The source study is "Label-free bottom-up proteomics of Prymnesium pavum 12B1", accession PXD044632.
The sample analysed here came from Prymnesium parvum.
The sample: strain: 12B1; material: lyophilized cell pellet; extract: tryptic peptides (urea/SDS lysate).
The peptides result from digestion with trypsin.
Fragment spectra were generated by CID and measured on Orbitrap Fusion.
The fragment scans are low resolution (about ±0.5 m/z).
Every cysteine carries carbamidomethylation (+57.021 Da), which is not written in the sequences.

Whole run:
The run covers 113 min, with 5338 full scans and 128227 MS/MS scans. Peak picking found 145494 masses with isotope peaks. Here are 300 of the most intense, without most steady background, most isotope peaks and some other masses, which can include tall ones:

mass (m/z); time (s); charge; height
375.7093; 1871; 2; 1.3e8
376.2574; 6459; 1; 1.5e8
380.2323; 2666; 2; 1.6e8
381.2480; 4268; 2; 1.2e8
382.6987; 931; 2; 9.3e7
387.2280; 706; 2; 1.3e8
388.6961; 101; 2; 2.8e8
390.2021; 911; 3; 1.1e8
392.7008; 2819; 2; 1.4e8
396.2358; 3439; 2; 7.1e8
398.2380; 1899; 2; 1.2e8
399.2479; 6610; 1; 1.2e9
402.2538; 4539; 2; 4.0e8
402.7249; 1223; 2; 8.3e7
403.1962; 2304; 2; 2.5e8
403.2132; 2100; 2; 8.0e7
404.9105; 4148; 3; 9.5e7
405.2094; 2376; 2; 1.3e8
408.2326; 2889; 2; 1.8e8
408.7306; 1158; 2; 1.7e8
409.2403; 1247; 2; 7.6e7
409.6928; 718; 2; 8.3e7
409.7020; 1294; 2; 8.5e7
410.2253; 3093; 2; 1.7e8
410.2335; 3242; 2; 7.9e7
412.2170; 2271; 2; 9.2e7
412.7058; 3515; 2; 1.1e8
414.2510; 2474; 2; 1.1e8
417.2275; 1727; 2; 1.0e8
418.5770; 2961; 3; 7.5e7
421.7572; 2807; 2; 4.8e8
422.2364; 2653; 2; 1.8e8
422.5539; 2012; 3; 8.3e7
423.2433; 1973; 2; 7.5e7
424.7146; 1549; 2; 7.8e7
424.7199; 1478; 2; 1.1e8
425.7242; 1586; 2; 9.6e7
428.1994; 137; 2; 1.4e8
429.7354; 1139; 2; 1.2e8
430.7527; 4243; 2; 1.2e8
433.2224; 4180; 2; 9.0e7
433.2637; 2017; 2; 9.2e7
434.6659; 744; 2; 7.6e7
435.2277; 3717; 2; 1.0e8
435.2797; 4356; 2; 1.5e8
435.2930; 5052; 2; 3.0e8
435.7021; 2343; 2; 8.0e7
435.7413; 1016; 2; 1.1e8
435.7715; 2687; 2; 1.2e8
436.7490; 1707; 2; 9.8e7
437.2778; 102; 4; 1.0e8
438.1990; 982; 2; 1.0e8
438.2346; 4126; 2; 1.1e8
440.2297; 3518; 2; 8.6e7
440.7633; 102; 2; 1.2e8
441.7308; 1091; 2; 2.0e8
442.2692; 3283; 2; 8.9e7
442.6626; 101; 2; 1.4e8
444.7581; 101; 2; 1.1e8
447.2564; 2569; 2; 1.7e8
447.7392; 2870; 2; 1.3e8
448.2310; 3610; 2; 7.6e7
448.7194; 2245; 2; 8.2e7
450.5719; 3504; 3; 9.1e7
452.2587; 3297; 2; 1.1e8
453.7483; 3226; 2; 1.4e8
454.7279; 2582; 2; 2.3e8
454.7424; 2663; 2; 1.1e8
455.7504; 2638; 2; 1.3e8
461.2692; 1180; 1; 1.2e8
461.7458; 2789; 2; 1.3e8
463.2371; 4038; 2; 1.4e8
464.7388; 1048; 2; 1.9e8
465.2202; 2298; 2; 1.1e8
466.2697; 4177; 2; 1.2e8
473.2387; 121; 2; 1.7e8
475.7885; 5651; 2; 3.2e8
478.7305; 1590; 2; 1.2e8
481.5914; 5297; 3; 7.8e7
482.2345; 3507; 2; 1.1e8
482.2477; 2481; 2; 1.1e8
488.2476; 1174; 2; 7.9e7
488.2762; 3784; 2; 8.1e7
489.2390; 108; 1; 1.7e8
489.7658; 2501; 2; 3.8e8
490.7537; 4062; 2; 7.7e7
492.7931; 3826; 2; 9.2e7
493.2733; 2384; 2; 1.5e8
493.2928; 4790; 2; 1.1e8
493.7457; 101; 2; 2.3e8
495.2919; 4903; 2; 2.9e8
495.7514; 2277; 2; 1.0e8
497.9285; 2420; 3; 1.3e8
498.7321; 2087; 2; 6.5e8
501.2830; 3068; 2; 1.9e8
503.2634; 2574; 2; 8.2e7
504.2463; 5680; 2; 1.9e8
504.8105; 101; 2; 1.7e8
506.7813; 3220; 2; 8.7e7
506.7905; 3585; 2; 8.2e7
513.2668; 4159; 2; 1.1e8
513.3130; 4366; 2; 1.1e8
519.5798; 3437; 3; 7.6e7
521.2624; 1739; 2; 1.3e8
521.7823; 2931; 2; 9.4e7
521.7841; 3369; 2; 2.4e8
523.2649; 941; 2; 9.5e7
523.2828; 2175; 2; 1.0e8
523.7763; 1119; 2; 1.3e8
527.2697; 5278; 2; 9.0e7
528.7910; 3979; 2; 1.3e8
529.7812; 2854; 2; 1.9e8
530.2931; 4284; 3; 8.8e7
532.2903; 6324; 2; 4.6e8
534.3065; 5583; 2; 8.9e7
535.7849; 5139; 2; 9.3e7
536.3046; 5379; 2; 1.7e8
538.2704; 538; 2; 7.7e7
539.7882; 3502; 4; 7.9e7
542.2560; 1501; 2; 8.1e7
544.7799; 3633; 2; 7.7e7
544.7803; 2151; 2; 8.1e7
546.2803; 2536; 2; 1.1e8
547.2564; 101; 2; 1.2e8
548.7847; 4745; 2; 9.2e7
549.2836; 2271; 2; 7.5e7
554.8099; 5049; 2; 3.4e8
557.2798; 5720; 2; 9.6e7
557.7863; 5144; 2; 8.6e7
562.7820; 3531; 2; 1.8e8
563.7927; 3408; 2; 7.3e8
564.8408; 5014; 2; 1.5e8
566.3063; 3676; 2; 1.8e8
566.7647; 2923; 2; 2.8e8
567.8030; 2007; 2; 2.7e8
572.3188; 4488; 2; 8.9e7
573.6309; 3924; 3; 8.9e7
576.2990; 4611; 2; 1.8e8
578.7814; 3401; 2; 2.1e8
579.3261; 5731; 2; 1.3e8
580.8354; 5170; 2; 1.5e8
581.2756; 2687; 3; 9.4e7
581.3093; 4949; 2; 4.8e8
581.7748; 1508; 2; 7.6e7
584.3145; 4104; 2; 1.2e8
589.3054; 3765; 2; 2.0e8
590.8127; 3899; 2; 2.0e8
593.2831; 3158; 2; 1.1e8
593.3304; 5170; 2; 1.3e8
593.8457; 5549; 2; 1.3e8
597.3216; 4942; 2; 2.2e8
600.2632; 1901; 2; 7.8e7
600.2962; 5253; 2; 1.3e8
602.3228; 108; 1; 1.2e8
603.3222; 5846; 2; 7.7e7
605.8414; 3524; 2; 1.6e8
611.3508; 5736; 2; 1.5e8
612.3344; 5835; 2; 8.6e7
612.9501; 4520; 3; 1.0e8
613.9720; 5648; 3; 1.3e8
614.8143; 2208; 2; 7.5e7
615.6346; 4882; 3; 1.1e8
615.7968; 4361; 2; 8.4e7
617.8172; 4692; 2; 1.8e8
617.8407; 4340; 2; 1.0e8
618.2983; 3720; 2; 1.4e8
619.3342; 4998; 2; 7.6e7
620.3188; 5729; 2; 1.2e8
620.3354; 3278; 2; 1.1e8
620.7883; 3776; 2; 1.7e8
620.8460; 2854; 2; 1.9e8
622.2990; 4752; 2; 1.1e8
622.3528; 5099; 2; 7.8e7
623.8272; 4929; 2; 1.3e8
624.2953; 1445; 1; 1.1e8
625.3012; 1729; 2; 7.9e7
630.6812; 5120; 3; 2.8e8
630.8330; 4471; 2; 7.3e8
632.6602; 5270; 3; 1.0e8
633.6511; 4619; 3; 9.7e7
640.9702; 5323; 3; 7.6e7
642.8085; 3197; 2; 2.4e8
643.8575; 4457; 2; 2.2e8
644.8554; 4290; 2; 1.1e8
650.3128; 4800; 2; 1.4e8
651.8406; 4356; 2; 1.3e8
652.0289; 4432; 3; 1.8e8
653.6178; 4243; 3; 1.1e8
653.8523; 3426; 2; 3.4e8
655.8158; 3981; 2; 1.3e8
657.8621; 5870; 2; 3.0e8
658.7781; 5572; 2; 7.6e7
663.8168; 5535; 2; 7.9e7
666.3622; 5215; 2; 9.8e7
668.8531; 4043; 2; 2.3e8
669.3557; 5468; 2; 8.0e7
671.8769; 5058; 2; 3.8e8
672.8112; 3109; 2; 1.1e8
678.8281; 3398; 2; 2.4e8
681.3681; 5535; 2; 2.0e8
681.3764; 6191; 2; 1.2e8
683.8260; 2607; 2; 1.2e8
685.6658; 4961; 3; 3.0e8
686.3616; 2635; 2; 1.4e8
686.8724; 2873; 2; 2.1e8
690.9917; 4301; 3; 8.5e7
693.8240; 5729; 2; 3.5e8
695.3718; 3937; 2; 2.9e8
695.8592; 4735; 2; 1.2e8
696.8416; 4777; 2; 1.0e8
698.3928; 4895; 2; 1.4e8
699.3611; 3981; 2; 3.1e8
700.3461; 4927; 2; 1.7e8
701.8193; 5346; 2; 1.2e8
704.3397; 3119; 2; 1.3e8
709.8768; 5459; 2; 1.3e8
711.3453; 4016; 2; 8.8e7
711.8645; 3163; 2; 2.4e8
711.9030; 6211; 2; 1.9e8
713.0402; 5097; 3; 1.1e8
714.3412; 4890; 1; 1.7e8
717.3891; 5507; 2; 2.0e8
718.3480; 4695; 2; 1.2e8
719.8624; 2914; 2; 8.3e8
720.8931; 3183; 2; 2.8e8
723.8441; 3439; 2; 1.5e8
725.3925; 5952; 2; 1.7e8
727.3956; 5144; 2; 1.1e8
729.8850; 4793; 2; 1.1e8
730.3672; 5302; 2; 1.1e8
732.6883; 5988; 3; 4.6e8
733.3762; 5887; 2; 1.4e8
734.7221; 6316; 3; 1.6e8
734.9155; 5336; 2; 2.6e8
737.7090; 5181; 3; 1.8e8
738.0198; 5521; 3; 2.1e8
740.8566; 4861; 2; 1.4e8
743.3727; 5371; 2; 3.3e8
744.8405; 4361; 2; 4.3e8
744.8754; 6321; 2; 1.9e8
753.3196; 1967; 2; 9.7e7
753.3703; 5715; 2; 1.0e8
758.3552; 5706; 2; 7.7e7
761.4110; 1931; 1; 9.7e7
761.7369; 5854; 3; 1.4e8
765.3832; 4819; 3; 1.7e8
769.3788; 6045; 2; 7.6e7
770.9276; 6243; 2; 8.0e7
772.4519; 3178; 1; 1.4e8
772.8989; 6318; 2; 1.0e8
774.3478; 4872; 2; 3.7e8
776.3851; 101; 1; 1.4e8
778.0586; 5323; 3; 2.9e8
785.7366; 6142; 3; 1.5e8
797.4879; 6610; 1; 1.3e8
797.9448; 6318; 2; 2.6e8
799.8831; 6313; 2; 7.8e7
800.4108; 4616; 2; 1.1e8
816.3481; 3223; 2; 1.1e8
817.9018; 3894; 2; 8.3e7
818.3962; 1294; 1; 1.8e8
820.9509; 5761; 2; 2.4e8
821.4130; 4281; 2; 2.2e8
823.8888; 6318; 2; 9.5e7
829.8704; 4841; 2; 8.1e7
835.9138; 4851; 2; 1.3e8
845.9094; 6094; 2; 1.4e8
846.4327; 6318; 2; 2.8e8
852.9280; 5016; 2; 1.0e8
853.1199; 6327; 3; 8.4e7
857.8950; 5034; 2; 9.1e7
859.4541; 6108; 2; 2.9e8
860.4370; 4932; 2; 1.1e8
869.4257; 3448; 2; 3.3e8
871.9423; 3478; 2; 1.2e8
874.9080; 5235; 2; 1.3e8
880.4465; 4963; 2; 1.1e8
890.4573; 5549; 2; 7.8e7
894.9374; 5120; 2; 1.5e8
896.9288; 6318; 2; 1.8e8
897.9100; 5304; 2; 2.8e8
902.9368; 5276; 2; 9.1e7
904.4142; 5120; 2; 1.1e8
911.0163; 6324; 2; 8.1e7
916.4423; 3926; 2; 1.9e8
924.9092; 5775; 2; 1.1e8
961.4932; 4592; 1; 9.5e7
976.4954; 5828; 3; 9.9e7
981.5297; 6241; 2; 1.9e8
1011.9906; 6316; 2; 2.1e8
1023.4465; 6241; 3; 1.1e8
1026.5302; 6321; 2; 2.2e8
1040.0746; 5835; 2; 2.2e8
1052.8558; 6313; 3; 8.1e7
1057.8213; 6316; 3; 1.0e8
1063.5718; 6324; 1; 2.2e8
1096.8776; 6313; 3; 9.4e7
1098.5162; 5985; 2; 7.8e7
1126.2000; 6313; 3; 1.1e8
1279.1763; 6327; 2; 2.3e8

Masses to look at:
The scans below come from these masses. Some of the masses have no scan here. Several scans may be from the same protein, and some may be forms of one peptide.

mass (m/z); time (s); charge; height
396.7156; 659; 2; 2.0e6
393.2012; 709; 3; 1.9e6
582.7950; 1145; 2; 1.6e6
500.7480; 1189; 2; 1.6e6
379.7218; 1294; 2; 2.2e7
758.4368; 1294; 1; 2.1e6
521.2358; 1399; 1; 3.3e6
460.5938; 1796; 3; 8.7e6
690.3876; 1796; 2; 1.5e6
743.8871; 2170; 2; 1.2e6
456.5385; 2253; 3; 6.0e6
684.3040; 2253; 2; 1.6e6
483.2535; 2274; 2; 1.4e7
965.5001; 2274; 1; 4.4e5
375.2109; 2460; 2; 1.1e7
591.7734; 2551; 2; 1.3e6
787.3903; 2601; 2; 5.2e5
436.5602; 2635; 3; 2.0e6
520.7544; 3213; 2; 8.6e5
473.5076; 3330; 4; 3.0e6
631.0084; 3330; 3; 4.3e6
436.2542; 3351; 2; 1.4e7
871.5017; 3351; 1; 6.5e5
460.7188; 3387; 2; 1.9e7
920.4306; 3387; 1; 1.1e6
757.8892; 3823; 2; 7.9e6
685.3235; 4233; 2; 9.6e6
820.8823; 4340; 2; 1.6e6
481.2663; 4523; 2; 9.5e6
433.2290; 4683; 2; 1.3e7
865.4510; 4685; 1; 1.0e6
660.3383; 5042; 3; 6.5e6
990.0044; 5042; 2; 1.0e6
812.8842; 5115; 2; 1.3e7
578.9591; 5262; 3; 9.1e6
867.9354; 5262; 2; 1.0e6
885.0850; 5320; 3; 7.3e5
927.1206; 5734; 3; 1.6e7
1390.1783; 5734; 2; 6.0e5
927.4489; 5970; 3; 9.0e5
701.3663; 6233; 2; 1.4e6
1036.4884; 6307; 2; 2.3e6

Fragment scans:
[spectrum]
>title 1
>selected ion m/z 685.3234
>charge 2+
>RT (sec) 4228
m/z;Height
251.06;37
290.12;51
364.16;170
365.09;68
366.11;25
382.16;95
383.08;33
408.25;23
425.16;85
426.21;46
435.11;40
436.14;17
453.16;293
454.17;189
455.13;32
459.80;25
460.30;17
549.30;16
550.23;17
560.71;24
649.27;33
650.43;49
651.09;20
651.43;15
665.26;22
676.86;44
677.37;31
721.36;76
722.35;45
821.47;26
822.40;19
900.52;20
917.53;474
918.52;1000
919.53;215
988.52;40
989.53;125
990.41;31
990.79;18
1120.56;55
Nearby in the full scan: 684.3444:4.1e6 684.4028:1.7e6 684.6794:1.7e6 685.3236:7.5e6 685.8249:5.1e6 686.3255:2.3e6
Ranking:
- YSMAPVATCLEK (0.99)
From: Phosphoglycerate kinase (AB1Y20_015805, A0AB34K1V0)
What each peak is: y(8) = 917.53, b(4) = 453.16, b(3)-H2O = 364.16, b(3) = 382.16, a(4) = 425.16, y(6) = 721.36, y(5) = 650.43, y(6) iso1 = 722.35, b(4)-H2O = 435.11, y(9) = 988.52, b(2) = 251.06, b(3) iso1 = 383.08, b(6) = 649.27, b(8) = 821.47, b(5) = 550.23, y(4) = 549.30

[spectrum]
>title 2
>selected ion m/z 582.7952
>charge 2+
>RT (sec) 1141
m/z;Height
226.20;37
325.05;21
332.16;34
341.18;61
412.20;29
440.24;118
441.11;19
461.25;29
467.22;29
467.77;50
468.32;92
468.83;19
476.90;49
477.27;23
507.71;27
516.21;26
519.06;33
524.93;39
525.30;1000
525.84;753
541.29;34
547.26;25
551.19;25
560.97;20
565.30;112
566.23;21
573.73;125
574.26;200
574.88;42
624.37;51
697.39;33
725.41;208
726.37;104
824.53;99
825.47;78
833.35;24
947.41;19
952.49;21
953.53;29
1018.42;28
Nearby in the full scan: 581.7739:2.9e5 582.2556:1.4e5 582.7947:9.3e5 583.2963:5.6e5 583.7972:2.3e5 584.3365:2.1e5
Ranking:
- DPQVTYEGKK (0.99)
From: Nucleoside-diphosphate kinase (AB1Y20_013853, A0AB34IGK2)
What each peak is: y(9)(2+) = 525.30, y(6) = 725.41, precursor-H2O(2+) = 573.73, b(4) = 440.24, y(6) iso1 = 726.37, y(7) = 824.53, b(3) = 341.18, y(5) = 624.37, y(8)(2+) = 476.90, b(5) = 541.29, y(3) = 332.16, a(4) = 412.20, y(4) = 461.25, b(9) = 1018.42, b(7) = 833.35, y(8) = 952.49, b(4) iso1 = 441.11

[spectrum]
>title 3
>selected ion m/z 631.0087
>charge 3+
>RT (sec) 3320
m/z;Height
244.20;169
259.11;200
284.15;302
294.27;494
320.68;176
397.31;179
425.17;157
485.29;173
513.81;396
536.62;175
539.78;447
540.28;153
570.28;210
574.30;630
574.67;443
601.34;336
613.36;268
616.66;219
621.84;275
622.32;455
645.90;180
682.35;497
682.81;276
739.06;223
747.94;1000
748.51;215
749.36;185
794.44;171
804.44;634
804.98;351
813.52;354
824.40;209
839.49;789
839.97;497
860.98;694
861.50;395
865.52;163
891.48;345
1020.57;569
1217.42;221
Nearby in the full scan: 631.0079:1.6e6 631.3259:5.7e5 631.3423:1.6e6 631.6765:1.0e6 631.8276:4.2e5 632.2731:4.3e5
Ranking:
- AVILMSHLGRPDGTAQPK (0.99)
From: Phosphoglycerate kinase (AB1Y20_015805, A0AB34K1V0)
What each peak is: y(14)(2+) = 747.94, y(16)(2+) = 860.98, y(15)(2+) = 804.44, y(16)(3+) = 574.30, y(13)(2+) = 682.35, b(10)(2+) = 539.78, y(10)(2+) = 513.81, y(8) = 813.52, y(6) = 601.34, b(3) = 284.15, y(14)-H2O(2+) = 739.06, y(11)(2+) = 570.28, b(16)(2+) = 824.40, b(12)(2+) = 645.90, b(4) = 397.31, y(15)(3+) = 536.62, y(9)(2+) = 485.29, y(2) = 244.20, b(8) = 865.52, y(4)-H2O or b(12)-H2O(3+) = 425.17

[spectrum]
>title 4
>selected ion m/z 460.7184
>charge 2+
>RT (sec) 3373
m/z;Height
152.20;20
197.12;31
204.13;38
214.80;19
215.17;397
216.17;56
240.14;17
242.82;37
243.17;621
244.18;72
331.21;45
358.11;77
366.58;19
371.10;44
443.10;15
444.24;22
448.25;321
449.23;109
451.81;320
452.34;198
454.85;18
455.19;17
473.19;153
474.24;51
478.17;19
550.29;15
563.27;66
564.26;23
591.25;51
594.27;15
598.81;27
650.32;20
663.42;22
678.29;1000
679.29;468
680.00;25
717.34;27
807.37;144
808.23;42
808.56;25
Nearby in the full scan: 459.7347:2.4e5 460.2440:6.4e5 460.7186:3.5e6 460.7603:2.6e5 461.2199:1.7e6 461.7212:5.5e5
Ranking:
- LEDDPFGK (0.99)
From: Nucleoside-diphosphate kinase (AB1Y20_013853, A0AB34IGK2)
What each peak is: y(6) = 678.29, b(2) = 243.17, y(6) iso1 = 679.29, a(2) = 215.17, y(4) = 448.25, precursor-H2O(2+) = 451.81, b(4) = 473.19, y(7) = 807.37, y(4) iso1 = 449.23, b(3) = 358.11, y(5) = 563.27, b(4) iso1 = 474.24, y(7) iso1 = 808.23, y(2) = 204.13, b(6) = 717.34, y(5) iso1 = 564.26, b(4)-H2O = 455.19

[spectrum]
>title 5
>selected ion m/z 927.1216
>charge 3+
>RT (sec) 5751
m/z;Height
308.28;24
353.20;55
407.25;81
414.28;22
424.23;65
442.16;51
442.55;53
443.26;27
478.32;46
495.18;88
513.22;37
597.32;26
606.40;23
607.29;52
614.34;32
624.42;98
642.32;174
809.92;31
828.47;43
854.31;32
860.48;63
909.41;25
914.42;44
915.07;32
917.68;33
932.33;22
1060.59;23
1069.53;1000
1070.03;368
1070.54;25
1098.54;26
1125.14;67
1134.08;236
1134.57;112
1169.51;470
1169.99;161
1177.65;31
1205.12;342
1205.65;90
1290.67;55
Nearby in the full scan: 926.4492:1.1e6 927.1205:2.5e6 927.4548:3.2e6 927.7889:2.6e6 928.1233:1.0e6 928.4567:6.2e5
Ranking:
- SLGLAAEPNVGDNGVHASASPFEALAER (0.90)
From: Nucleoside-diphosphate kinase (AB1Y20_013853, A0AB34IGK2)
What each peak is: y(21)(2+) = 1069.53, y(23)(2+) = 1169.51, y(24)(2+) = 1205.12, y(22)(2+) = 1134.08, b(7) = 642.32, b(7)-H2O = 624.42, b(6)-H2O = 495.18, y(22)-H2O(2+) = 1125.14, b(5)-H2O = 424.23, y(26)(3+) = 860.48, b(4)-H2O = 353.20, b(5) = 442.16, y(16)(2+) = 828.47, b(6) = 513.22, a(7) = 614.34, y(11) = 1177.65, y(21)-H2O(2+) = 1060.59, a(5) = 414.28, y(8) = 932.33

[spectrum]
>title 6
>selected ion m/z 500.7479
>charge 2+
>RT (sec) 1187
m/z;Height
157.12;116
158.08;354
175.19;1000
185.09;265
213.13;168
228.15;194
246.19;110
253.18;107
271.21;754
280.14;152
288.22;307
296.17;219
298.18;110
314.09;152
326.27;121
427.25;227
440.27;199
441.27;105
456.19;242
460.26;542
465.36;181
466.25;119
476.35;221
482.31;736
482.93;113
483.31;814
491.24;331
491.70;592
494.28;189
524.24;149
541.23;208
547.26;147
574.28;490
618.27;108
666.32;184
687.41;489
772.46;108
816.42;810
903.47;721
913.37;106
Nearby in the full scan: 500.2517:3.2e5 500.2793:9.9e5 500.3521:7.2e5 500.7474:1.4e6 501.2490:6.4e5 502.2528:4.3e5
Ranking:
- PSELNPSEK (0.99)
From: Nucleoside-diphosphate kinase (AB1Y20_013853, A0AB34IGK2)
What each peak is: y(7) = 816.42, y(8) = 903.47, precursor-H2O(2+) = 491.70, y(4) = 460.26, y(5) = 574.28, y(6) = 687.41, b(2) = 185.09, b(4) = 427.25, b(3)-H2O = 296.17, b(5) = 541.23, b(3) = 314.09, b(5)-NH3 = 524.24, a(2) = 157.12

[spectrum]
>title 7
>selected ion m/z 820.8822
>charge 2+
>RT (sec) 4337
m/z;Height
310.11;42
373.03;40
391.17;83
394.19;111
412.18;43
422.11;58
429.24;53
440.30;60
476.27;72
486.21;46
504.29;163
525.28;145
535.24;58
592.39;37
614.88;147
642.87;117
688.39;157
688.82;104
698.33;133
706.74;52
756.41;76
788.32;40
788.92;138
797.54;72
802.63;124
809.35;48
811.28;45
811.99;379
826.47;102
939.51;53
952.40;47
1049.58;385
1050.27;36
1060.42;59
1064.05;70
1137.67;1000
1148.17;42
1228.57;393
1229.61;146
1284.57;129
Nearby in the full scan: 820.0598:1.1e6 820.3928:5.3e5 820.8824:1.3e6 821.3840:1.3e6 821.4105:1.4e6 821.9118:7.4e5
Ranking:
- IDGAM(ox)PTIQYCLDK (0.99)
From: Phosphoglycerate kinase (AB1Y20_015805, A0AB34K1V0)
What each peak is: y(9) = 1137.67, precursor-H2O(2+) = 811.99, b(5) = 504.29, y(5) = 698.33, y(10) = 1284.57, y(10)(2+) = 642.87, y(6) = 826.47, b(8)-H2O = 797.54, a(5) = 476.27, y(4) = 535.24, y(7) = 939.51, y(6)-NH3 = 809.35, b(5)-H2O = 486.21

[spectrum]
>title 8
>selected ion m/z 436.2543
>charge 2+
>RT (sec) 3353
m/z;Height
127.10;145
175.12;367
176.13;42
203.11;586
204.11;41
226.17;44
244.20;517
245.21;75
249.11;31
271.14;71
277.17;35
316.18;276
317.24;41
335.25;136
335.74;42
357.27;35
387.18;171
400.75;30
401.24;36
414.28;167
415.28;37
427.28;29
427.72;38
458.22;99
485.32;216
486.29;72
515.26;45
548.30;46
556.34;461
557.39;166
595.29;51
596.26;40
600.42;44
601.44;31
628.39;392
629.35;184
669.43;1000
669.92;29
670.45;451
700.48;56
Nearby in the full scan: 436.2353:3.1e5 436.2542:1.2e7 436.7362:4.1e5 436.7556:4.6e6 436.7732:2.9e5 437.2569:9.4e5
Ranking:
- AMLAAGIPK (0.99)
From: Nucleoside-diphosphate kinase (AB1Y20_013853, A0AB34IGK2)
What each peak is: y(7) = 669.43, b(2) = 203.11, y(2) = 244.20, y(6) = 556.34, b(7) = 628.39, a(2) = 175.12, b(3) = 316.18, y(5) = 485.32, b(7) iso1 = 629.35, b(4) = 387.18, y(4) = 414.28, y(6) iso1 = 557.39, y(7)(2+) = 335.25, b(5) = 458.22, y(5) iso1 = 486.29, b(6) = 515.26, y(2)-H2O = 226.17, y(4) iso1 = 415.28, y(3) = 357.27, y(8)(2+) = 400.75, precursor-H2O(2+) = 427.28

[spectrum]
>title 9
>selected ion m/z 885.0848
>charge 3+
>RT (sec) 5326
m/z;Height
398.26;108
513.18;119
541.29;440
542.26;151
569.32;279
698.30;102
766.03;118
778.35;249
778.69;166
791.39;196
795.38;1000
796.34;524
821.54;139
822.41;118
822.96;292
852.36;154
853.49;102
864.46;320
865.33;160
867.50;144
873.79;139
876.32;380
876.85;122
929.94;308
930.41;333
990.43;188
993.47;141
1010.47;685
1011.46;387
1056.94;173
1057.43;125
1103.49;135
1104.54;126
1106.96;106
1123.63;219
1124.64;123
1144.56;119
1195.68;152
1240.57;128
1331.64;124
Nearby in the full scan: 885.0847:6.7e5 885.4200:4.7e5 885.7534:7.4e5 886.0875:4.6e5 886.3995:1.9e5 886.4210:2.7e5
Ranking:
- PSSLGVSPSKDFEQALQSPECAYR (0.90)
From: Elongation of fatty acids protein (AB1Y20_000801, A0AB34KA64)
What each peak is: y(6) = 795.38, y(8) = 1010.47, y(6) iso1 = 796.34, b(6) = 541.29, y(8) iso1 = 1011.46, b(18)(2+) = 930.41, y(4) = 569.32, y(6)-NH3 = 778.35, y(9) = 1123.63, y(18)(2+) = 1056.94, b(6) iso1 = 542.26, y(8)-NH3 = 993.47, b(23)(2+) = 1240.57, b(13) = 1331.64, y(9) iso1 = 1124.64, b(15)(2+) = 766.03, y(6)(2+) = 398.26, y(19)(2+) = 1106.96, y(5) = 698.30

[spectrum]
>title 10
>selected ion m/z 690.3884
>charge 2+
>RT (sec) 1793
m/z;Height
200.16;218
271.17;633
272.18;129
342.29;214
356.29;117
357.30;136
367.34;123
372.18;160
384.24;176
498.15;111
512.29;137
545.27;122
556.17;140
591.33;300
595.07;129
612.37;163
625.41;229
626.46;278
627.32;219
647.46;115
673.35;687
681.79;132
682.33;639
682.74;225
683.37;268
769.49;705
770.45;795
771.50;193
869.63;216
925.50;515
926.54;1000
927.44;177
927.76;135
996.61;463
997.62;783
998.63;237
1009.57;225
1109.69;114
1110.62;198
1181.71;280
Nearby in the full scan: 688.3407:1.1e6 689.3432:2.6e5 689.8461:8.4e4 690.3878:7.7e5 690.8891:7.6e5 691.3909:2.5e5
Ranking:
- AQAIAGVSGPRPAGK (0.99)
From: Nucleoside-diphosphate kinase (AB1Y20_013853, A0AB34IGK2)
What each peak is: y(8) = 769.49, y(7) = 682.33, b(3) = 271.17, y(10) = 925.50, y(11) = 996.61, y(6) = 625.41, b(2) = 200.16, b(4) = 384.24, y(4) = 372.18, b(6) = 512.29, b(4)-NH3 = 367.34, a(4) = 356.29, y(12) = 1109.69

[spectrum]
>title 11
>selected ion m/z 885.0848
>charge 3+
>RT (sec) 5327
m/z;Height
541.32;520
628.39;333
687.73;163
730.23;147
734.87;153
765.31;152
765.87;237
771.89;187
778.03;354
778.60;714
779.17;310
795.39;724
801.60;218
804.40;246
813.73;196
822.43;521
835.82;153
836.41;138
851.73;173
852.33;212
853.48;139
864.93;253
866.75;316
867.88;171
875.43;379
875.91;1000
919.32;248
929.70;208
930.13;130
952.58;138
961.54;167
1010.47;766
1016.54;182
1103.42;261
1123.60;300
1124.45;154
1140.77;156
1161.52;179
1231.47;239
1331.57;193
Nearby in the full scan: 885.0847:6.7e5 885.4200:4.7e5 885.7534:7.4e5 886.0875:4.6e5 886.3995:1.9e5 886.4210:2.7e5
Same precursor as scan 9 and at about the same time. The peaks in common include that scan's b(6), b(13), b(15)(2+), b(18)(2+), y(6), y(8) and y(9).
Ranking:
- PSSLGVSPSKDFEQALQSPECAYR (0.90)
From: Elongation of fatty acids protein (AB1Y20_000801, A0AB34KA64)
What each peak is: y(8) = 1010.47, y(6) = 795.39, b(16)(2+) = 822.43, b(6) = 541.32, b(7) = 628.39, y(9) = 1123.60, b(15)(2+) = 765.87, b(13) = 1331.57, y(9) iso1 = 1124.45, b(18)(2+) = 930.13

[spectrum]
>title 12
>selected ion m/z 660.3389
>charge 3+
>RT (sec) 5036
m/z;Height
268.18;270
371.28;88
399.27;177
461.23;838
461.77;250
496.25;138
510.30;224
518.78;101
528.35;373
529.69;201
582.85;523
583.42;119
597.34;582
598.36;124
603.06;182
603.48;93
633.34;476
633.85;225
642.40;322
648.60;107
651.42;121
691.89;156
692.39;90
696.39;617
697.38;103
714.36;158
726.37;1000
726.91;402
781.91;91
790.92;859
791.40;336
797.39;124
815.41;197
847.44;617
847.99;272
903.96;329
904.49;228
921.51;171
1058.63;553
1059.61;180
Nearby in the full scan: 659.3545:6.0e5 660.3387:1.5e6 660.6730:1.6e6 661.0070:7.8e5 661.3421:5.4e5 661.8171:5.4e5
Ranking:
- ATILEWTKDPQVTYEGK (0.99)
From: Nucleoside-diphosphate kinase (AB1Y20_013853, A0AB34IGK2)
What each peak is: y(12)(2+) = 726.37, y(13)(2+) = 790.92, y(8)(2+) = 461.23, y(6) = 696.39, y(14)(2+) = 847.44, y(5) = 597.34, b(9) = 1058.63, y(10)(2+) = 582.85, y(11)(2+) = 633.34, b(5) = 528.35, y(15)(2+) = 903.96, b(11)(2+) = 642.40, b(3)-H2O = 268.18, b(9)(2+) = 529.69, y(15)(3+) = 603.06, b(9) iso1 = 1059.61, b(4) = 399.27, y(8) = 921.51, b(6) = 714.36, b(12)(2+) = 691.89, y(4) = 496.25, b(7)-H2O = 797.39, y(5) iso1 = 598.36, y(6) iso1 = 697.38, y(9)(2+) = 518.78, y(13)-H2O(2+) = 781.91, a(4) = 371.28

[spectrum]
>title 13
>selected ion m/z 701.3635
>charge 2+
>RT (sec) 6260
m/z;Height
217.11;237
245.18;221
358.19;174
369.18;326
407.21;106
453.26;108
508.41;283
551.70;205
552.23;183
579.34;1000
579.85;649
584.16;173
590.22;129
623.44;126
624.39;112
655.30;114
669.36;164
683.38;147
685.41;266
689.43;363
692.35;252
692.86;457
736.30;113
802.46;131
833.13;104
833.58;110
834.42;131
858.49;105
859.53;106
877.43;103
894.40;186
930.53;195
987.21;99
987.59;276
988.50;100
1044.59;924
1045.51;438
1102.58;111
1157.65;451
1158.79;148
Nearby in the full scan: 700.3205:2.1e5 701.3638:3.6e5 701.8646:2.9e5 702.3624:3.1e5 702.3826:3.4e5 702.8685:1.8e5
Ranking:
- MIIGGGM(ox)AFTFLK (0.99)
From: Phosphoglycerate kinase (AB1Y20_015805, A0AB34K1V0)
What each peak is: y(11)(2+) = 579.34, y(10) = 1044.59, y(11) = 1157.65, y(10) iso1 = 1045.51, y(4) = 508.41, y(9) = 987.59, precursor-H2O(2+) = 692.35, a(2) = 217.11, b(2) = 245.18, y(8) = 930.53, b(9) = 894.40, b(3) = 358.19, y(11) iso1 = 1158.79, y(5) = 655.30, y(3) = 407.21, y(9) iso1 = 988.50

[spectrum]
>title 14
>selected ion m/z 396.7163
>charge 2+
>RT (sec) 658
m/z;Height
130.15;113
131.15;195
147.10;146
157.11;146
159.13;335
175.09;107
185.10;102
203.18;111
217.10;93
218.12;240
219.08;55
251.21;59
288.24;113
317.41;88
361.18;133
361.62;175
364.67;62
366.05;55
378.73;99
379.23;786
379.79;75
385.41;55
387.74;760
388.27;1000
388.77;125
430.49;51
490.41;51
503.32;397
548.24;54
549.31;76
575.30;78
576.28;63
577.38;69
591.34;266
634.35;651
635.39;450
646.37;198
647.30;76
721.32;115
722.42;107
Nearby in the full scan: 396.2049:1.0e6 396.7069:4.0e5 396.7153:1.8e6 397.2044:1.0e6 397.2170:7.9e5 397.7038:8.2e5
Ranking:
- ASGM(ox)LVAK (0.99)
From: Phosphoglycerate kinase (AB1Y20_015805, A0AB34K1V0)
What each peak is: precursor-H2O(2+) = 387.74, y(6) = 634.35, b(2) = 159.13, y(2) = 218.12, b(7) = 646.37, a(2) = 131.15, y(1) = 147.10, y(7)(2+) = 361.18, y(7) = 721.32, y(1)-NH3 = 130.15, b(6) = 575.30, b(7) iso1 = 647.30, y(5) = 577.38

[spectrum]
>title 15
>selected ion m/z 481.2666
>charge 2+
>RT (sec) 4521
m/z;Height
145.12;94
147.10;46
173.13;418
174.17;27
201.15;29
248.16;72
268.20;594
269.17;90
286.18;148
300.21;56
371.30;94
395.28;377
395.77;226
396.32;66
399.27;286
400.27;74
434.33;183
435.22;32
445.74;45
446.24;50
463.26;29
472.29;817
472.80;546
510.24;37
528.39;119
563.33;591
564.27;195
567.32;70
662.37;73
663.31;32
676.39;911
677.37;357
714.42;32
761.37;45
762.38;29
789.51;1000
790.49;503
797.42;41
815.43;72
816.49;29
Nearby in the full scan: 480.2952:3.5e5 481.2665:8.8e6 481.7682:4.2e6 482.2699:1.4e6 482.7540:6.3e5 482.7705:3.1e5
Compared with scan 12, the neutral mass is about 1017.48 Da lighter. Recurring here: scan 12's b(4), b(5) and b(6). Shifted by that mass, divided by the ion's charge: that scan's y(15)(2+) to 395.28 (y(6)(2+) here).
Ranking:
- ATILEWTK (0.99)
From: Nucleoside-diphosphate kinase (AB1Y20_013853, A0AB34IGK2)
What each peak is: y(6) = 789.51, y(5) = 676.39, precursor-H2O(2+) = 472.29, b(3)-H2O = 268.20, y(4) = 563.33, y(6) iso1 = 790.49, b(2) = 173.13, y(6)(2+) = 395.28, y(5) iso1 = 677.37, b(4) = 399.27, y(4) iso1 = 564.27, y(3) = 434.33, b(3) = 286.18, b(5) = 528.39, a(2) = 145.12, a(4) = 371.30, b(4) iso1 = 400.27, b(7) = 815.43, y(2) = 248.16, y(1) = 147.10, y(7)(2+) = 445.74, b(7)-H2O = 797.42, b(5)-H2O = 510.24, b(6) = 714.42, y(3) iso1 = 435.22, b(7) iso1 = 816.49

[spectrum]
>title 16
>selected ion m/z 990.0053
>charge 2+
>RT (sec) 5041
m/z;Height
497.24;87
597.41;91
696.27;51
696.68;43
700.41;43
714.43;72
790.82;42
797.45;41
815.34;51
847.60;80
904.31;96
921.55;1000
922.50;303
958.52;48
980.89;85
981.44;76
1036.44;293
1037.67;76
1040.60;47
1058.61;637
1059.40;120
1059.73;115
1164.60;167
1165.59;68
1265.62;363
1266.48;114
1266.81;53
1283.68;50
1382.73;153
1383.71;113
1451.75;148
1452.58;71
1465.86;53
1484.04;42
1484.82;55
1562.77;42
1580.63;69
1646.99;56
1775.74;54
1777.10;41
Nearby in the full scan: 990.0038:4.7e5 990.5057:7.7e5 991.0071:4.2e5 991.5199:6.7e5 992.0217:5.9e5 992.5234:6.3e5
Same neutral mass as scan 12, at another charge and at about the same time. The peaks in common include that scan's b(6), b(9), y(5), y(8), y(13)(2+), y(14)(2+) and y(15)(2+).
Ranking:
- ATILEWTKDPQVTYEGK (0.99)
From: Nucleoside-diphosphate kinase (AB1Y20_013853, A0AB34IGK2)
What each peak is: y(8) = 921.55, b(9) = 1058.61, y(11) = 1265.62, y(8) iso1 = 922.50, y(9) = 1036.44, y(10) = 1164.60, b(12) = 1382.73, y(12) = 1451.75, y(11) iso1 = 1266.48, b(12) iso1 = 1383.71, y(15)(2+) = 904.31, y(5) = 597.41, precursor-H2O(2+) = 980.89, y(14)(2+) = 847.60, b(6) = 714.43, y(12) iso1 = 1452.58, y(10) iso1 = 1165.59, b(14) = 1646.99, b(13)-H2O = 1465.86, b(7) = 815.34, b(11) = 1283.68, b(9)-H2O = 1040.60, y(13)-H2O = 1562.77, y(13)(2+) = 790.82, b(7)-H2O = 797.45

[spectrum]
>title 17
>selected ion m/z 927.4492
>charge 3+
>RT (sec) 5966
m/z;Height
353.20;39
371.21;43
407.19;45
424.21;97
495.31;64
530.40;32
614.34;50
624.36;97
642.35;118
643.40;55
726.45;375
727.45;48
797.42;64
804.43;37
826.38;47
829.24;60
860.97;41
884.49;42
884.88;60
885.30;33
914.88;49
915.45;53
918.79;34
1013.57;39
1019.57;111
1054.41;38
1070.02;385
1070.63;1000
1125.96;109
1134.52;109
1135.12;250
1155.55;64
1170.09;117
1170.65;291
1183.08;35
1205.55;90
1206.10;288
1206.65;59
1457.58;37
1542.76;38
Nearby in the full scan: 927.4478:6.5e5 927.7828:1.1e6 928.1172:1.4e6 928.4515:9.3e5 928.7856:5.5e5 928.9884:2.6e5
Ranking:
- SLGLAAEPNVGDN(deam)GVHASASPFEALAER (0.30)
- none of these (0.70)
From: Nucleoside-diphosphate kinase (AB1Y20_013853, A0AB34IGK2), if the peptide is right
What each peak is: y(21)(2+) = 1070.02, b(7) = 642.35, y(23)(2+) = 1170.09, y(9) = 1019.57, y(22)(2+) = 1134.52, y(22)-H2O(2+) or y(22)-NH3(2+) = 1125.96, b(7)-H2O = 624.36, b(5)-H2O = 424.21, y(24)(2+) = 1205.55, b(6)-H2O = 495.31, y(16)(2+) = 829.24, b(7) iso1 = 643.40, a(7) = 614.34, y(18)(2+) = 914.88, b(4) = 371.21, y(26)(3+) = 860.97, b(4)-H2O = 353.20

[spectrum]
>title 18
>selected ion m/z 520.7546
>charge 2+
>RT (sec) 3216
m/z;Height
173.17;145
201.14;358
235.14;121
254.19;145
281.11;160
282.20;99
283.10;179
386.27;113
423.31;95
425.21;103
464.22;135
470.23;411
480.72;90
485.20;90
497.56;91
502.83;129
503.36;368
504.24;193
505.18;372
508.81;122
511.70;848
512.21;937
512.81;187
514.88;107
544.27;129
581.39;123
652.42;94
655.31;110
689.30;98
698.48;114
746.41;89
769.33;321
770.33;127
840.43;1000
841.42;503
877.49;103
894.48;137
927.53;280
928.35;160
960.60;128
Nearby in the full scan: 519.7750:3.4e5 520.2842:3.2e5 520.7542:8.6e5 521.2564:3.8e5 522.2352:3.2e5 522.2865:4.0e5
Ranking:
- LSANTEFMK (0.99)
From: Poly(ADP-ribose) glycohydrolase (AB1Y20_017133, A0AB34ID14)
What each peak is: y(7) = 840.43, precursor-H2O(2+) = 512.21, y(7) iso1 = 841.42, b(5)-NH3 = 470.23, b(2) = 201.14, y(6) = 769.33, y(8) = 927.53, y(8) iso1 = 928.35, a(2) = 173.17, b(3)-H2O = 254.19, b(8) = 894.48, y(8)(2+) = 464.22, y(6) iso1 = 770.33, b(4) = 386.27, y(5) = 655.31, b(8)-NH3 = 877.49, y(3) = 425.21, b(7)-NH3 = 746.41

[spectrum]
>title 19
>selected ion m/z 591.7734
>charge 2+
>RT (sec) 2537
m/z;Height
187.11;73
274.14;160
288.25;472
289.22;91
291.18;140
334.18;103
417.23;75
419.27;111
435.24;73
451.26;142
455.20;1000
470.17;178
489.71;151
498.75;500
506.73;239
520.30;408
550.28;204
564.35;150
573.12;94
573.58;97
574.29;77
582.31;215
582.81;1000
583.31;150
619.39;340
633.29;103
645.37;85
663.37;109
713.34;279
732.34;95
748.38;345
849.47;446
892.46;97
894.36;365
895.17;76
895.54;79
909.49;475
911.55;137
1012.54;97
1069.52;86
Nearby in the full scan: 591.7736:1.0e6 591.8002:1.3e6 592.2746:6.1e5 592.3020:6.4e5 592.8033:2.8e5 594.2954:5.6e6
Ranking:
- DASPVYVEM(ox)R (0.99)
From: Nucleoside-diphosphate kinase (AB1Y20_013853, A0AB34IGK2)
What each peak is: precursor-H2O(2+) = 582.81, y(7)(2+) = 455.20, y(8)(2+) = 498.75, y(7) = 909.49, y(5) = 713.34, y(4) = 550.28, b(5) = 470.17, b(3) = 274.14, y(8)-H2O(2+) = 489.71, y(3) = 451.26, b(6) = 633.29, y(7)-NH3 = 892.46, b(7) = 732.34, b(2) = 187.11

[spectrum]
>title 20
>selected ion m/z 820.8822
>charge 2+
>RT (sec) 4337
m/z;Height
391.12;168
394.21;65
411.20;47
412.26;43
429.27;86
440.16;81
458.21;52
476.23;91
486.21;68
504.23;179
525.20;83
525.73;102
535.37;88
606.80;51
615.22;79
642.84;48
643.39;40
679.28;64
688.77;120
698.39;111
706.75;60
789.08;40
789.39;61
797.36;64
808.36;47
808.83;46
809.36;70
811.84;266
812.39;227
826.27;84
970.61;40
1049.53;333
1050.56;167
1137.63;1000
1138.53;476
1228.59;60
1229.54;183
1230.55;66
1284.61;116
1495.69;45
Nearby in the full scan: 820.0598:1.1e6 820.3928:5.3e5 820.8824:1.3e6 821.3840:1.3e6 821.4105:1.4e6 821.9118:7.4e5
Same precursor as scan 7 and at about the same time. Shared peaks include scan 7's b(5), y(4), y(5), y(6), y(9), y(10) and y(10)(2+).
Ranking:
- IDGAM(ox)PTIQYCLDK (0.90)
From: Phosphoglycerate kinase (AB1Y20_015805, A0AB34K1V0)
What each peak is: y(9) = 1137.63, y(9) iso1 = 1138.53, precursor-H2O(2+) = 811.84, b(5) = 504.23, y(10) = 1284.61, y(5) = 698.39, a(5) = 476.23, y(4) = 535.37, y(6) = 826.27, y(6)-NH3 = 809.36, b(5)-H2O = 486.21, b(8)-H2O = 797.36, y(12)(2+) = 706.75, y(10)(2+) = 642.84, y(6)-H2O = 808.36

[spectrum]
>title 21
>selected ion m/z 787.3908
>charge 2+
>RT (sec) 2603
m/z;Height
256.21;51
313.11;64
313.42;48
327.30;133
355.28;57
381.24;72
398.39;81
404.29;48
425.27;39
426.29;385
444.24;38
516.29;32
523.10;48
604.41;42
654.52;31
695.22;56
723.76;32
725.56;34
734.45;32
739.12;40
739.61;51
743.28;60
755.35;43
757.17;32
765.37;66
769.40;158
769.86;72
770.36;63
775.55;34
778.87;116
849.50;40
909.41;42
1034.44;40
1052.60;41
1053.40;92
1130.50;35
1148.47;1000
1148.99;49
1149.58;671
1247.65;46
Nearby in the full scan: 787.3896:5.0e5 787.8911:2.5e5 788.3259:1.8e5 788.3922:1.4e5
Ranking:
- LAAAVPSDSSAAETQR (0.99)
From: Uncharacterized protein (AB1Y20_020657, A0AB34K011)
What each peak is: y(11) = 1148.47, b(5) = 426.29, b(4) = 327.30, a(5) = 398.39, b(3) = 256.21, y(3) = 404.29, y(12) = 1247.65, y(5) = 604.41, y(10)-NH3 = 1034.44, y(8) = 849.50, y(8)(2+) = 425.27, y(11)-H2O = 1130.50, b(8) = 725.56, y(4)-NH3 = 516.29

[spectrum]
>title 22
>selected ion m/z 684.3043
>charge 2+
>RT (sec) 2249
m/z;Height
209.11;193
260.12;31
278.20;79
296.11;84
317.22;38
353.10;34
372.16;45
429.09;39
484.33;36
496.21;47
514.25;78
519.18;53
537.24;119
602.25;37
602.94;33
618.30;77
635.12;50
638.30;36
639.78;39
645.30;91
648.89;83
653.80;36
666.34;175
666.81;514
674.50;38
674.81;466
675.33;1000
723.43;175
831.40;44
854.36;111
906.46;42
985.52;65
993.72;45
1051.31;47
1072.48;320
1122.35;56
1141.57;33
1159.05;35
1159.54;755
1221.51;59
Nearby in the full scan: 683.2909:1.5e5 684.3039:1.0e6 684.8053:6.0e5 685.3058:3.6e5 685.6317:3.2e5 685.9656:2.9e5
Ranking:
- AHSSMMGEGYAVK (0.99)
From: Phosphoglycerate kinase (AB1Y20_015805, A0AB34K1V0)
What each peak is: precursor-H2O(2+) = 675.33, y(11) = 1159.54, y(10) = 1072.48, b(2) = 209.11, y(7) = 723.43, y(6) = 666.34, y(5) = 537.24, y(8) = 854.36, b(6) = 645.30, b(3) = 296.11, y(12)(2+) = 648.89, b(3)-H2O = 278.20, b(5) = 514.25, y(9) = 985.52, b(12) = 1221.51, b(11) = 1122.35, y(5)-H2O = 519.18, b(10) = 1051.31, b(5)-H2O = 496.21, b(8) = 831.40, y(3) = 317.22, y(11)-H2O = 1141.57

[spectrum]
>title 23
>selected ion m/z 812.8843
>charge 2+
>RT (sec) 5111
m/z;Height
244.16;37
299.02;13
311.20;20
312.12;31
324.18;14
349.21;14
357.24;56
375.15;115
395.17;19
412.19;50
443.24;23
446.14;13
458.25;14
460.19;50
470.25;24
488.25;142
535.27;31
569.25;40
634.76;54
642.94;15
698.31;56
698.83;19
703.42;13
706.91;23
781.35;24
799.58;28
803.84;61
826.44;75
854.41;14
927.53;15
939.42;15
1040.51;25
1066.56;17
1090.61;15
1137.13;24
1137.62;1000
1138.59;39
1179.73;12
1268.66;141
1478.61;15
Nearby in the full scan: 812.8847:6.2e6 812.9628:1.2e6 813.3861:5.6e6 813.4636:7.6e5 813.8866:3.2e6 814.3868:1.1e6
Against scan 7, this peptide measures about 16.00 Da lighter. Shared peaks include that scan's y(4), y(5), y(6) and y(9). Shifted by that mass, divided by the ion's charge: that scan's b(5) to 488.25, y(10) to 1268.66, y(10)(2+) to 634.76.
Ranking:
- IDGAMPTIQYCLDK (0.99)
From: Phosphoglycerate kinase (AB1Y20_015805, A0AB34K1V0)
What each peak is: y(9) = 1137.62, b(5) = 488.25, y(10) = 1268.66, y(3) = 375.15, y(6) = 826.44, precursor-H2O(2+) = 803.84, y(5) = 698.31, y(10)(2+) = 634.76, a(5) = 460.19, y(9)(2+) = 569.25, y(9) iso1 = 1138.59, y(2)-H2O = 244.16, y(4) = 535.27, b(8) = 799.58, y(8) = 1040.51, b(8)-H2O = 781.35, b(5)-H2O = 470.25, b(10) = 1090.61, b(9) = 927.53

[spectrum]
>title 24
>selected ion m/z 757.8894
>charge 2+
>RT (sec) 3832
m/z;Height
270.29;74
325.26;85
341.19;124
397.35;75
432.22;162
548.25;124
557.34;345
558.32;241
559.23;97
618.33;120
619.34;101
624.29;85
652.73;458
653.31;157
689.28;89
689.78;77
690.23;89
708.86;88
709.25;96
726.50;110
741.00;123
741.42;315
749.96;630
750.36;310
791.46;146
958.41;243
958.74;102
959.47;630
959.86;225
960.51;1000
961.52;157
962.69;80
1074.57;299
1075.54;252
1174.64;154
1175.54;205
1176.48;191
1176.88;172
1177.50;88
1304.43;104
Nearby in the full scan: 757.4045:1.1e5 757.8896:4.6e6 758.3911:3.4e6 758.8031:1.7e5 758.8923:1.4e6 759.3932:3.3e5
Ranking:
- VLGATDPATAADGSLR (0.90)
From: Nucleoside-diphosphate kinase (AB1Y20_013853, A0AB34IGK2)
What each peak is: b(6) = 557.34, y(10) = 958.41, y(4) = 432.22, y(12) = 1174.64, b(4) = 341.19, y(6) = 618.33, y(7) = 689.28, y(15)(2+) = 708.86

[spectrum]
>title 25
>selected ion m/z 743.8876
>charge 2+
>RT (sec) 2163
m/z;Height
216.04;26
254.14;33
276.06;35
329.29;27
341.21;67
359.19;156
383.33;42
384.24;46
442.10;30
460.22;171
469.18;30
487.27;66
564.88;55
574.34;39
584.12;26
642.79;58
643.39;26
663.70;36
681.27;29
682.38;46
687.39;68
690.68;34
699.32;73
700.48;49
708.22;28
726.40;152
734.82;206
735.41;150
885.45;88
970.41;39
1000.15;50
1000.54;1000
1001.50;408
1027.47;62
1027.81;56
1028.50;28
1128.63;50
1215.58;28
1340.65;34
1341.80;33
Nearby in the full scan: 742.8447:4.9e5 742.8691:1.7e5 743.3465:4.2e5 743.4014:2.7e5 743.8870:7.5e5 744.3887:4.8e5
Compared with scan 6, this peptide measures about 486.28 Da heavier. Shared peaks include that scan's y(4), y(5) and y(6). Moved by the same mass: scan 6's b(5) to 1027.47 (b(10) here).
Ranking:
- ASLSKPSELNPSEK (0.99)
From: Nucleoside-diphosphate kinase (AB1Y20_013853, A0AB34IGK2)
What each peak is: y(9) = 1000.54, y(9) iso1 = 1001.50, precursor-H2O(2+) = 734.82, y(4) = 460.22, b(4) = 359.19, y(8)-H2O = 885.45, y(6) = 687.39, b(4)-H2O = 341.21, b(5) = 487.27, b(10) = 1027.47, y(10)(2+) = 564.88, y(10) = 1128.63, y(5) = 574.34, y(2) = 276.06, b(13) = 1340.65, b(3)-H2O = 254.14, b(13) iso1 = 1341.80, b(5)-H2O = 469.18, y(11) = 1215.58, a(7) = 643.39

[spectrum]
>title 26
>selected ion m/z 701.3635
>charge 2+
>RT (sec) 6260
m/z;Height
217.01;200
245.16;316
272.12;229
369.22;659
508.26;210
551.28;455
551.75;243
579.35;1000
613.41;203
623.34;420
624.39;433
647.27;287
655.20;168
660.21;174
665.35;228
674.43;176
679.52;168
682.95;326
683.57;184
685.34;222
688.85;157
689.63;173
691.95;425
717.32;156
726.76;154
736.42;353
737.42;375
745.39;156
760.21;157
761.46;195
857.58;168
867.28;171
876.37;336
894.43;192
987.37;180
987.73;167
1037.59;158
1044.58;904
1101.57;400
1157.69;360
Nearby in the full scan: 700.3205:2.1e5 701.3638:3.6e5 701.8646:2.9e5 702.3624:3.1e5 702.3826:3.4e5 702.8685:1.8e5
Same precursor as scan 13 and at about the same time. Shared peaks include scan 13's b(2), b(9), y(4), y(9), y(10), y(11) and y(11)(2+).
Ranking:
- MIIGGGM(ox)AFTFLK (0.99)
From: Phosphoglycerate kinase (AB1Y20_015805, A0AB34K1V0)
What each peak is: y(11)(2+) = 579.35, y(10) = 1044.58, y(11) = 1157.69, b(9)-H2O = 876.37, b(2) = 245.16, y(4) = 508.26, b(9) = 894.43, y(9) = 987.37

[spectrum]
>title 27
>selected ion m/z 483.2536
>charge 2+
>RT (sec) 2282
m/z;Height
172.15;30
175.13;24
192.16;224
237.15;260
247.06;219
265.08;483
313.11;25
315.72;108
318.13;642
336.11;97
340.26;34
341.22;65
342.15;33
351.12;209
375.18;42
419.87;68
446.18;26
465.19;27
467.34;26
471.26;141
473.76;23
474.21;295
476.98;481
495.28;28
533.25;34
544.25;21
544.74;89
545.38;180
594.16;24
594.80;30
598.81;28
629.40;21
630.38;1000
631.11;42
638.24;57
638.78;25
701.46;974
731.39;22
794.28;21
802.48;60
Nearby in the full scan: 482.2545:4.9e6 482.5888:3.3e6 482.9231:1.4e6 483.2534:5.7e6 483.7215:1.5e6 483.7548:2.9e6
Ranking:
- YTAPSASIR (0.99)
From: Nucleoside-diphosphate kinase (AB1Y20_013853, A0AB34IGK2)
What each peak is: y(6) = 630.38, y(7) = 701.46, b(3)-H2O = 318.13, b(2) = 265.08, precursor-H2O(2+) = 474.21, a(2) = 237.15, b(2)-H2O = 247.06, y(7)(2+) = 351.12, y(6)(2+) = 315.72, b(3) = 336.11, y(8) = 802.48, y(3) = 375.18, y(5) = 533.25, y(4) = 446.18, y(1) = 175.13

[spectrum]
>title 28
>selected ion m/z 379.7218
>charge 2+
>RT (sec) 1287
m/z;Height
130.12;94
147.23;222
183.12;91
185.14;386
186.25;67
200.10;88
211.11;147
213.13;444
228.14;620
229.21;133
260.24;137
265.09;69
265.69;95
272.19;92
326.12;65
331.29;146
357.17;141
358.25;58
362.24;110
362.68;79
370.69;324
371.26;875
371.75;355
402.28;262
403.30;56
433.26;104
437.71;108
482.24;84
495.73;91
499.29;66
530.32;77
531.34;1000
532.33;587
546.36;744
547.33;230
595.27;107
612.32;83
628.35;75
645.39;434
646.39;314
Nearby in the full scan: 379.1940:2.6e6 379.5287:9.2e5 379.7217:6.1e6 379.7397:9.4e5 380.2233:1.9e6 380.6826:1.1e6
Ranking:
- LNEAAIK (0.99)
From: Phosphoglycerate kinase (AB1Y20_015805, A0AB34K1V0)
What each peak is: y(5) = 531.34, b(2) = 228.14, y(6) = 645.39, precursor-H2O(2+) = 370.69, y(4) = 402.28, y(1) = 147.23, b(2)-NH3 = 211.11, y(3) = 331.29, b(3) = 357.17, y(2) = 260.24, b(6)-NH3 = 595.27, y(1)-NH3 = 130.12, a(2) = 200.10, b(5)-NH3 = 482.24, b(6) = 612.32, y(6)-NH3 = 628.35, b(5) = 499.29, y(4) iso1 = 403.30

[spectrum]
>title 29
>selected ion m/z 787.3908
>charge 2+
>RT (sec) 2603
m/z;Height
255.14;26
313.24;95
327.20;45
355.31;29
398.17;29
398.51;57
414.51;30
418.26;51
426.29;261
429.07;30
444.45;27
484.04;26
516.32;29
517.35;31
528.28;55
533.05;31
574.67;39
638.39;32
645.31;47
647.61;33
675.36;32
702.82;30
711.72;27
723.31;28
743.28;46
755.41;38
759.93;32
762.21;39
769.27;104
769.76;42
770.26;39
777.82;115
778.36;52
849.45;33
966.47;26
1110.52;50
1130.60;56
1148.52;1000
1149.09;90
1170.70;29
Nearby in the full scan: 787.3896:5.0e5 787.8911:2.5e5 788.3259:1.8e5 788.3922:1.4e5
Same precursor as scan 21 and at about the same time. Shared peaks include that scan's b(4), b(5), y(8) and y(11).
Ranking:
- LAAAVPSDSSAAETQR (0.90)
From: Uncharacterized protein (AB1Y20_020657, A0AB34K011)
What each peak is: y(11) = 1148.52, b(5) = 426.29, y(11)-H2O = 1130.60, precursor-H2O(2+) = 778.36, b(4) = 327.20, y(8) = 849.45, y(6) = 675.36, b(13) = 1170.70, y(4)-NH3 = 516.32

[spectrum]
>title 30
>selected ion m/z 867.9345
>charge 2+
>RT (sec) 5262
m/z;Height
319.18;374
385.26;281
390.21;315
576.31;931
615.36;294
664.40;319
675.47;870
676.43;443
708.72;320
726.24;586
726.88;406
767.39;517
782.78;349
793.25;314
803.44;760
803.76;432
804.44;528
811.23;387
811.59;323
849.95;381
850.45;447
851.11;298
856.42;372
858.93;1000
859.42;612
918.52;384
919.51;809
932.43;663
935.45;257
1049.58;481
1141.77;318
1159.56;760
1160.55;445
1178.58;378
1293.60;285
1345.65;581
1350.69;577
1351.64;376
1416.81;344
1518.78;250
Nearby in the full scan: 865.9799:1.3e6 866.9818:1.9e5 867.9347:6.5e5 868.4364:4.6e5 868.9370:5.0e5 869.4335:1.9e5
Ranking:
- LGITGDEMDKVWATAK (0.99)
From: Nucleoside-diphosphate kinase (AB1Y20_013853, A0AB34IGK2)
What each peak is: precursor-H2O(2+) = 858.93, y(5) = 576.31, y(6) = 675.47, y(7) = 803.44, b(11) = 1159.56, b(9) = 932.43, b(12) = 1345.65, y(12) = 1350.69, y(9) = 1049.58, b(11) iso1 = 1160.55, y(6) iso1 = 676.43, y(8) = 918.52, y(10) = 1178.58, y(12) iso1 = 1351.64, y(3) = 319.18, b(13) = 1416.81, y(15)(2+) = 811.59, y(4) = 390.21, y(11) = 1293.60, b(4) = 385.26

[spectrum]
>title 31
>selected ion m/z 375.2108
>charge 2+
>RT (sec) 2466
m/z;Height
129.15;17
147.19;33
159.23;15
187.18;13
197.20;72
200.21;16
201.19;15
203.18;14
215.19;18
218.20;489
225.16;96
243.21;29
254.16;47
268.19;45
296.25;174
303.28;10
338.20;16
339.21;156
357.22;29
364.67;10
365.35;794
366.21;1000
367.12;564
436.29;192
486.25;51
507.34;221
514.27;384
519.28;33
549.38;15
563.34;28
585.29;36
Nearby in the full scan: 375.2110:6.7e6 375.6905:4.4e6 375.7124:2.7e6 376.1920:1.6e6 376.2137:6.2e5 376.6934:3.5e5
Ranking:
- ELAAFAK (0.98)
From: Phosphoglycerate kinase (AB1Y20_015805, A0AB34K1V0)
What each peak is: precursor-H2O(2+) = 366.21, y(3) = 365.35, y(2) = 218.20, b(5)-H2O = 514.27, y(5) = 507.34, y(4) = 436.29, b(3)-H2O = 296.25, b(2)-H2O = 225.16, y(5)(2+) = 254.16, b(6)-H2O = 585.29, y(1) = 147.19, b(2) = 243.21, a(4) = 357.22

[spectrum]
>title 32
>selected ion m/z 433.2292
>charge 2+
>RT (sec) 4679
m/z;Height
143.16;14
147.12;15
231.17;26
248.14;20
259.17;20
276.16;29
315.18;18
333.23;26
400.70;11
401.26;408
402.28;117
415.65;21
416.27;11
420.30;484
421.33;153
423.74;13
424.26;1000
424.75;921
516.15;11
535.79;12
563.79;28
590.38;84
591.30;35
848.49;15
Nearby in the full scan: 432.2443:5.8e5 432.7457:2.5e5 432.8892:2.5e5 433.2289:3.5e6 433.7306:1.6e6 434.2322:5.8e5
Ranking:
- QFGISWK (0.98)
From: Nucleoside-diphosphate kinase (AB1Y20_013853, A0AB34IGK2)
What each peak is: precursor-H2O(2+) = 424.26, y(3) = 420.30, y(3) iso1 = 421.33, y(5) = 590.38, y(5) iso1 = 591.30, b(2) = 276.16, b(2)-NH3 = 259.17, a(2) = 248.14, y(1) = 147.12

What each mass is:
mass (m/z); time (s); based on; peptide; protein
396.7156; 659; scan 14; ASGM(ox)LVAK; Phosphoglycerate kinase (A0AB34K1V0)
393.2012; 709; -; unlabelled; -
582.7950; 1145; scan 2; DPQVTYEGKK; Nucleoside-diphosphate kinase (A0AB34IGK2)
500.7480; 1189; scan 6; PSELNPSEK; Nucleoside-diphosphate kinase (A0AB34IGK2)
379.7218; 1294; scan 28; LNEAAIK; Phosphoglycerate kinase (A0AB34K1V0)
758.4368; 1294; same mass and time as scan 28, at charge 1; LNEAAIK; Phosphoglycerate kinase (A0AB34K1V0)
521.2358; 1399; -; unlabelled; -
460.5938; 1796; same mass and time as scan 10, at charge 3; AQAIAGVSGPRPAGK; Nucleoside-diphosphate kinase (A0AB34IGK2)
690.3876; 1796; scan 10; AQAIAGVSGPRPAGK; Nucleoside-diphosphate kinase (A0AB34IGK2)
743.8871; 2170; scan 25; ASLSKPSELNPSEK; Nucleoside-diphosphate kinase (A0AB34IGK2)
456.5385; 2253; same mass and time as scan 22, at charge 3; AHSSMMGEGYAVK; Phosphoglycerate kinase (A0AB34K1V0)
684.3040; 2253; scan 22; AHSSMMGEGYAVK; Phosphoglycerate kinase (A0AB34K1V0)
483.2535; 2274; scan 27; YTAPSASIR; Nucleoside-diphosphate kinase (A0AB34IGK2)
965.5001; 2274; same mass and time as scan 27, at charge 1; YTAPSASIR; Nucleoside-diphosphate kinase (A0AB34IGK2)
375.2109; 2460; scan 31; ELAAFAK; Phosphoglycerate kinase (A0AB34K1V0)
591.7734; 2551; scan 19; DASPVYVEM(ox)R; Nucleoside-diphosphate kinase (A0AB34IGK2)
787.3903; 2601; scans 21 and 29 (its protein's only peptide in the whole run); LAAAVPSDSSAAETQR; Uncharacterized protein (A0AB34K011) (rests on one peptide)
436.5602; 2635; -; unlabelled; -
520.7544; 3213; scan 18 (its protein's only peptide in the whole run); LSANTEFMK; Poly(ADP-ribose) glycohydrolase (A0AB34ID14) (rests on one peptide)
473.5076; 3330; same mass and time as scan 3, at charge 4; AVILMSHLGRPDGTAQPK; Phosphoglycerate kinase (A0AB34K1V0)
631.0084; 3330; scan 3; AVILMSHLGRPDGTAQPK; Phosphoglycerate kinase (A0AB34K1V0)
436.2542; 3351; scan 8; AMLAAGIPK; Nucleoside-diphosphate kinase (A0AB34IGK2)
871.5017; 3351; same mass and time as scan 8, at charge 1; AMLAAGIPK; Nucleoside-diphosphate kinase (A0AB34IGK2)
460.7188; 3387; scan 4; LEDDPFGK; Nucleoside-diphosphate kinase (A0AB34IGK2)
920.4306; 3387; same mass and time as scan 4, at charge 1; LEDDPFGK; Nucleoside-diphosphate kinase (A0AB34IGK2)
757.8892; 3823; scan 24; VLGATDPATAADGSLR; Nucleoside-diphosphate kinase (A0AB34IGK2)
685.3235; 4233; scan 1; YSMAPVATCLEK; Phosphoglycerate kinase (A0AB34K1V0)
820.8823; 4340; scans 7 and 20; IDGAM(ox)PTIQYCLDK; Phosphoglycerate kinase (A0AB34K1V0)
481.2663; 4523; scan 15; ATILEWTK; Nucleoside-diphosphate kinase (A0AB34IGK2)
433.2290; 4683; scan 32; QFGISWK; Nucleoside-diphosphate kinase (A0AB34IGK2)
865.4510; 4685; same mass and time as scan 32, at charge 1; QFGISWK; Nucleoside-diphosphate kinase (A0AB34IGK2)
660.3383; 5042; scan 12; ATILEWTKDPQVTYEGK; Nucleoside-diphosphate kinase (A0AB34IGK2)
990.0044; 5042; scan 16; ATILEWTKDPQVTYEGK; Nucleoside-diphosphate kinase (A0AB34IGK2)
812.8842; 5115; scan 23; IDGAMPTIQYCLDK; Phosphoglycerate kinase (A0AB34K1V0)
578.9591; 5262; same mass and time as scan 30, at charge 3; LGITGDEMDKVWATAK; Nucleoside-diphosphate kinase (A0AB34IGK2)
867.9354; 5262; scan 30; LGITGDEMDKVWATAK; Nucleoside-diphosphate kinase (A0AB34IGK2)
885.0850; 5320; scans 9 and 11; PSSLGVSPSKDFEQALQSPECAYR; Elongation of fatty acids protein (A0AB34KA64)
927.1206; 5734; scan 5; SLGLAAEPNVGDNGVHASASPFEALAER; Nucleoside-diphosphate kinase (A0AB34IGK2)
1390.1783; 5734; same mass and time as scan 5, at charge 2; SLGLAAEPNVGDNGVHASASPFEALAER; Nucleoside-diphosphate kinase (A0AB34IGK2)
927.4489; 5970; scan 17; SLGLAAEPNVGDN(deam)GVHASASPFEALAER (only a guess); Nucleoside-diphosphate kinase (A0AB34IGK2), if the peptide is right
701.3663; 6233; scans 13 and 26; MIIGGGM(ox)AFTFLK; Phosphoglycerate kinase (A0AB34K1V0)
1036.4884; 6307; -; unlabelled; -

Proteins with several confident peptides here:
- Scans 1, 3, 7, 13, 14, 20, 22, 23, 26, 28 and 31: 8 peptides of Phosphoglycerate kinase (AB1Y20_015805, A0AB34K1V0). These scans cover residues 43-56, 60-89, 174-201, 236-248 and 325-331 of its 419 residues.
- Scans 2, 4, 5, 6, 8, 10, 12, 15, 16, 19, 24, 25, 27, 30 and 32: 14 peptides of Nucleoside-diphosphate kinase (AB1Y20_013853, A0AB34IGK2). These scans cover residues 56-65, 82-90, 110-125, 134-161, 169-203, 222-236, 295-308, 316-322 and 340-355 of its 413 residues. Scan 17 may belong here too.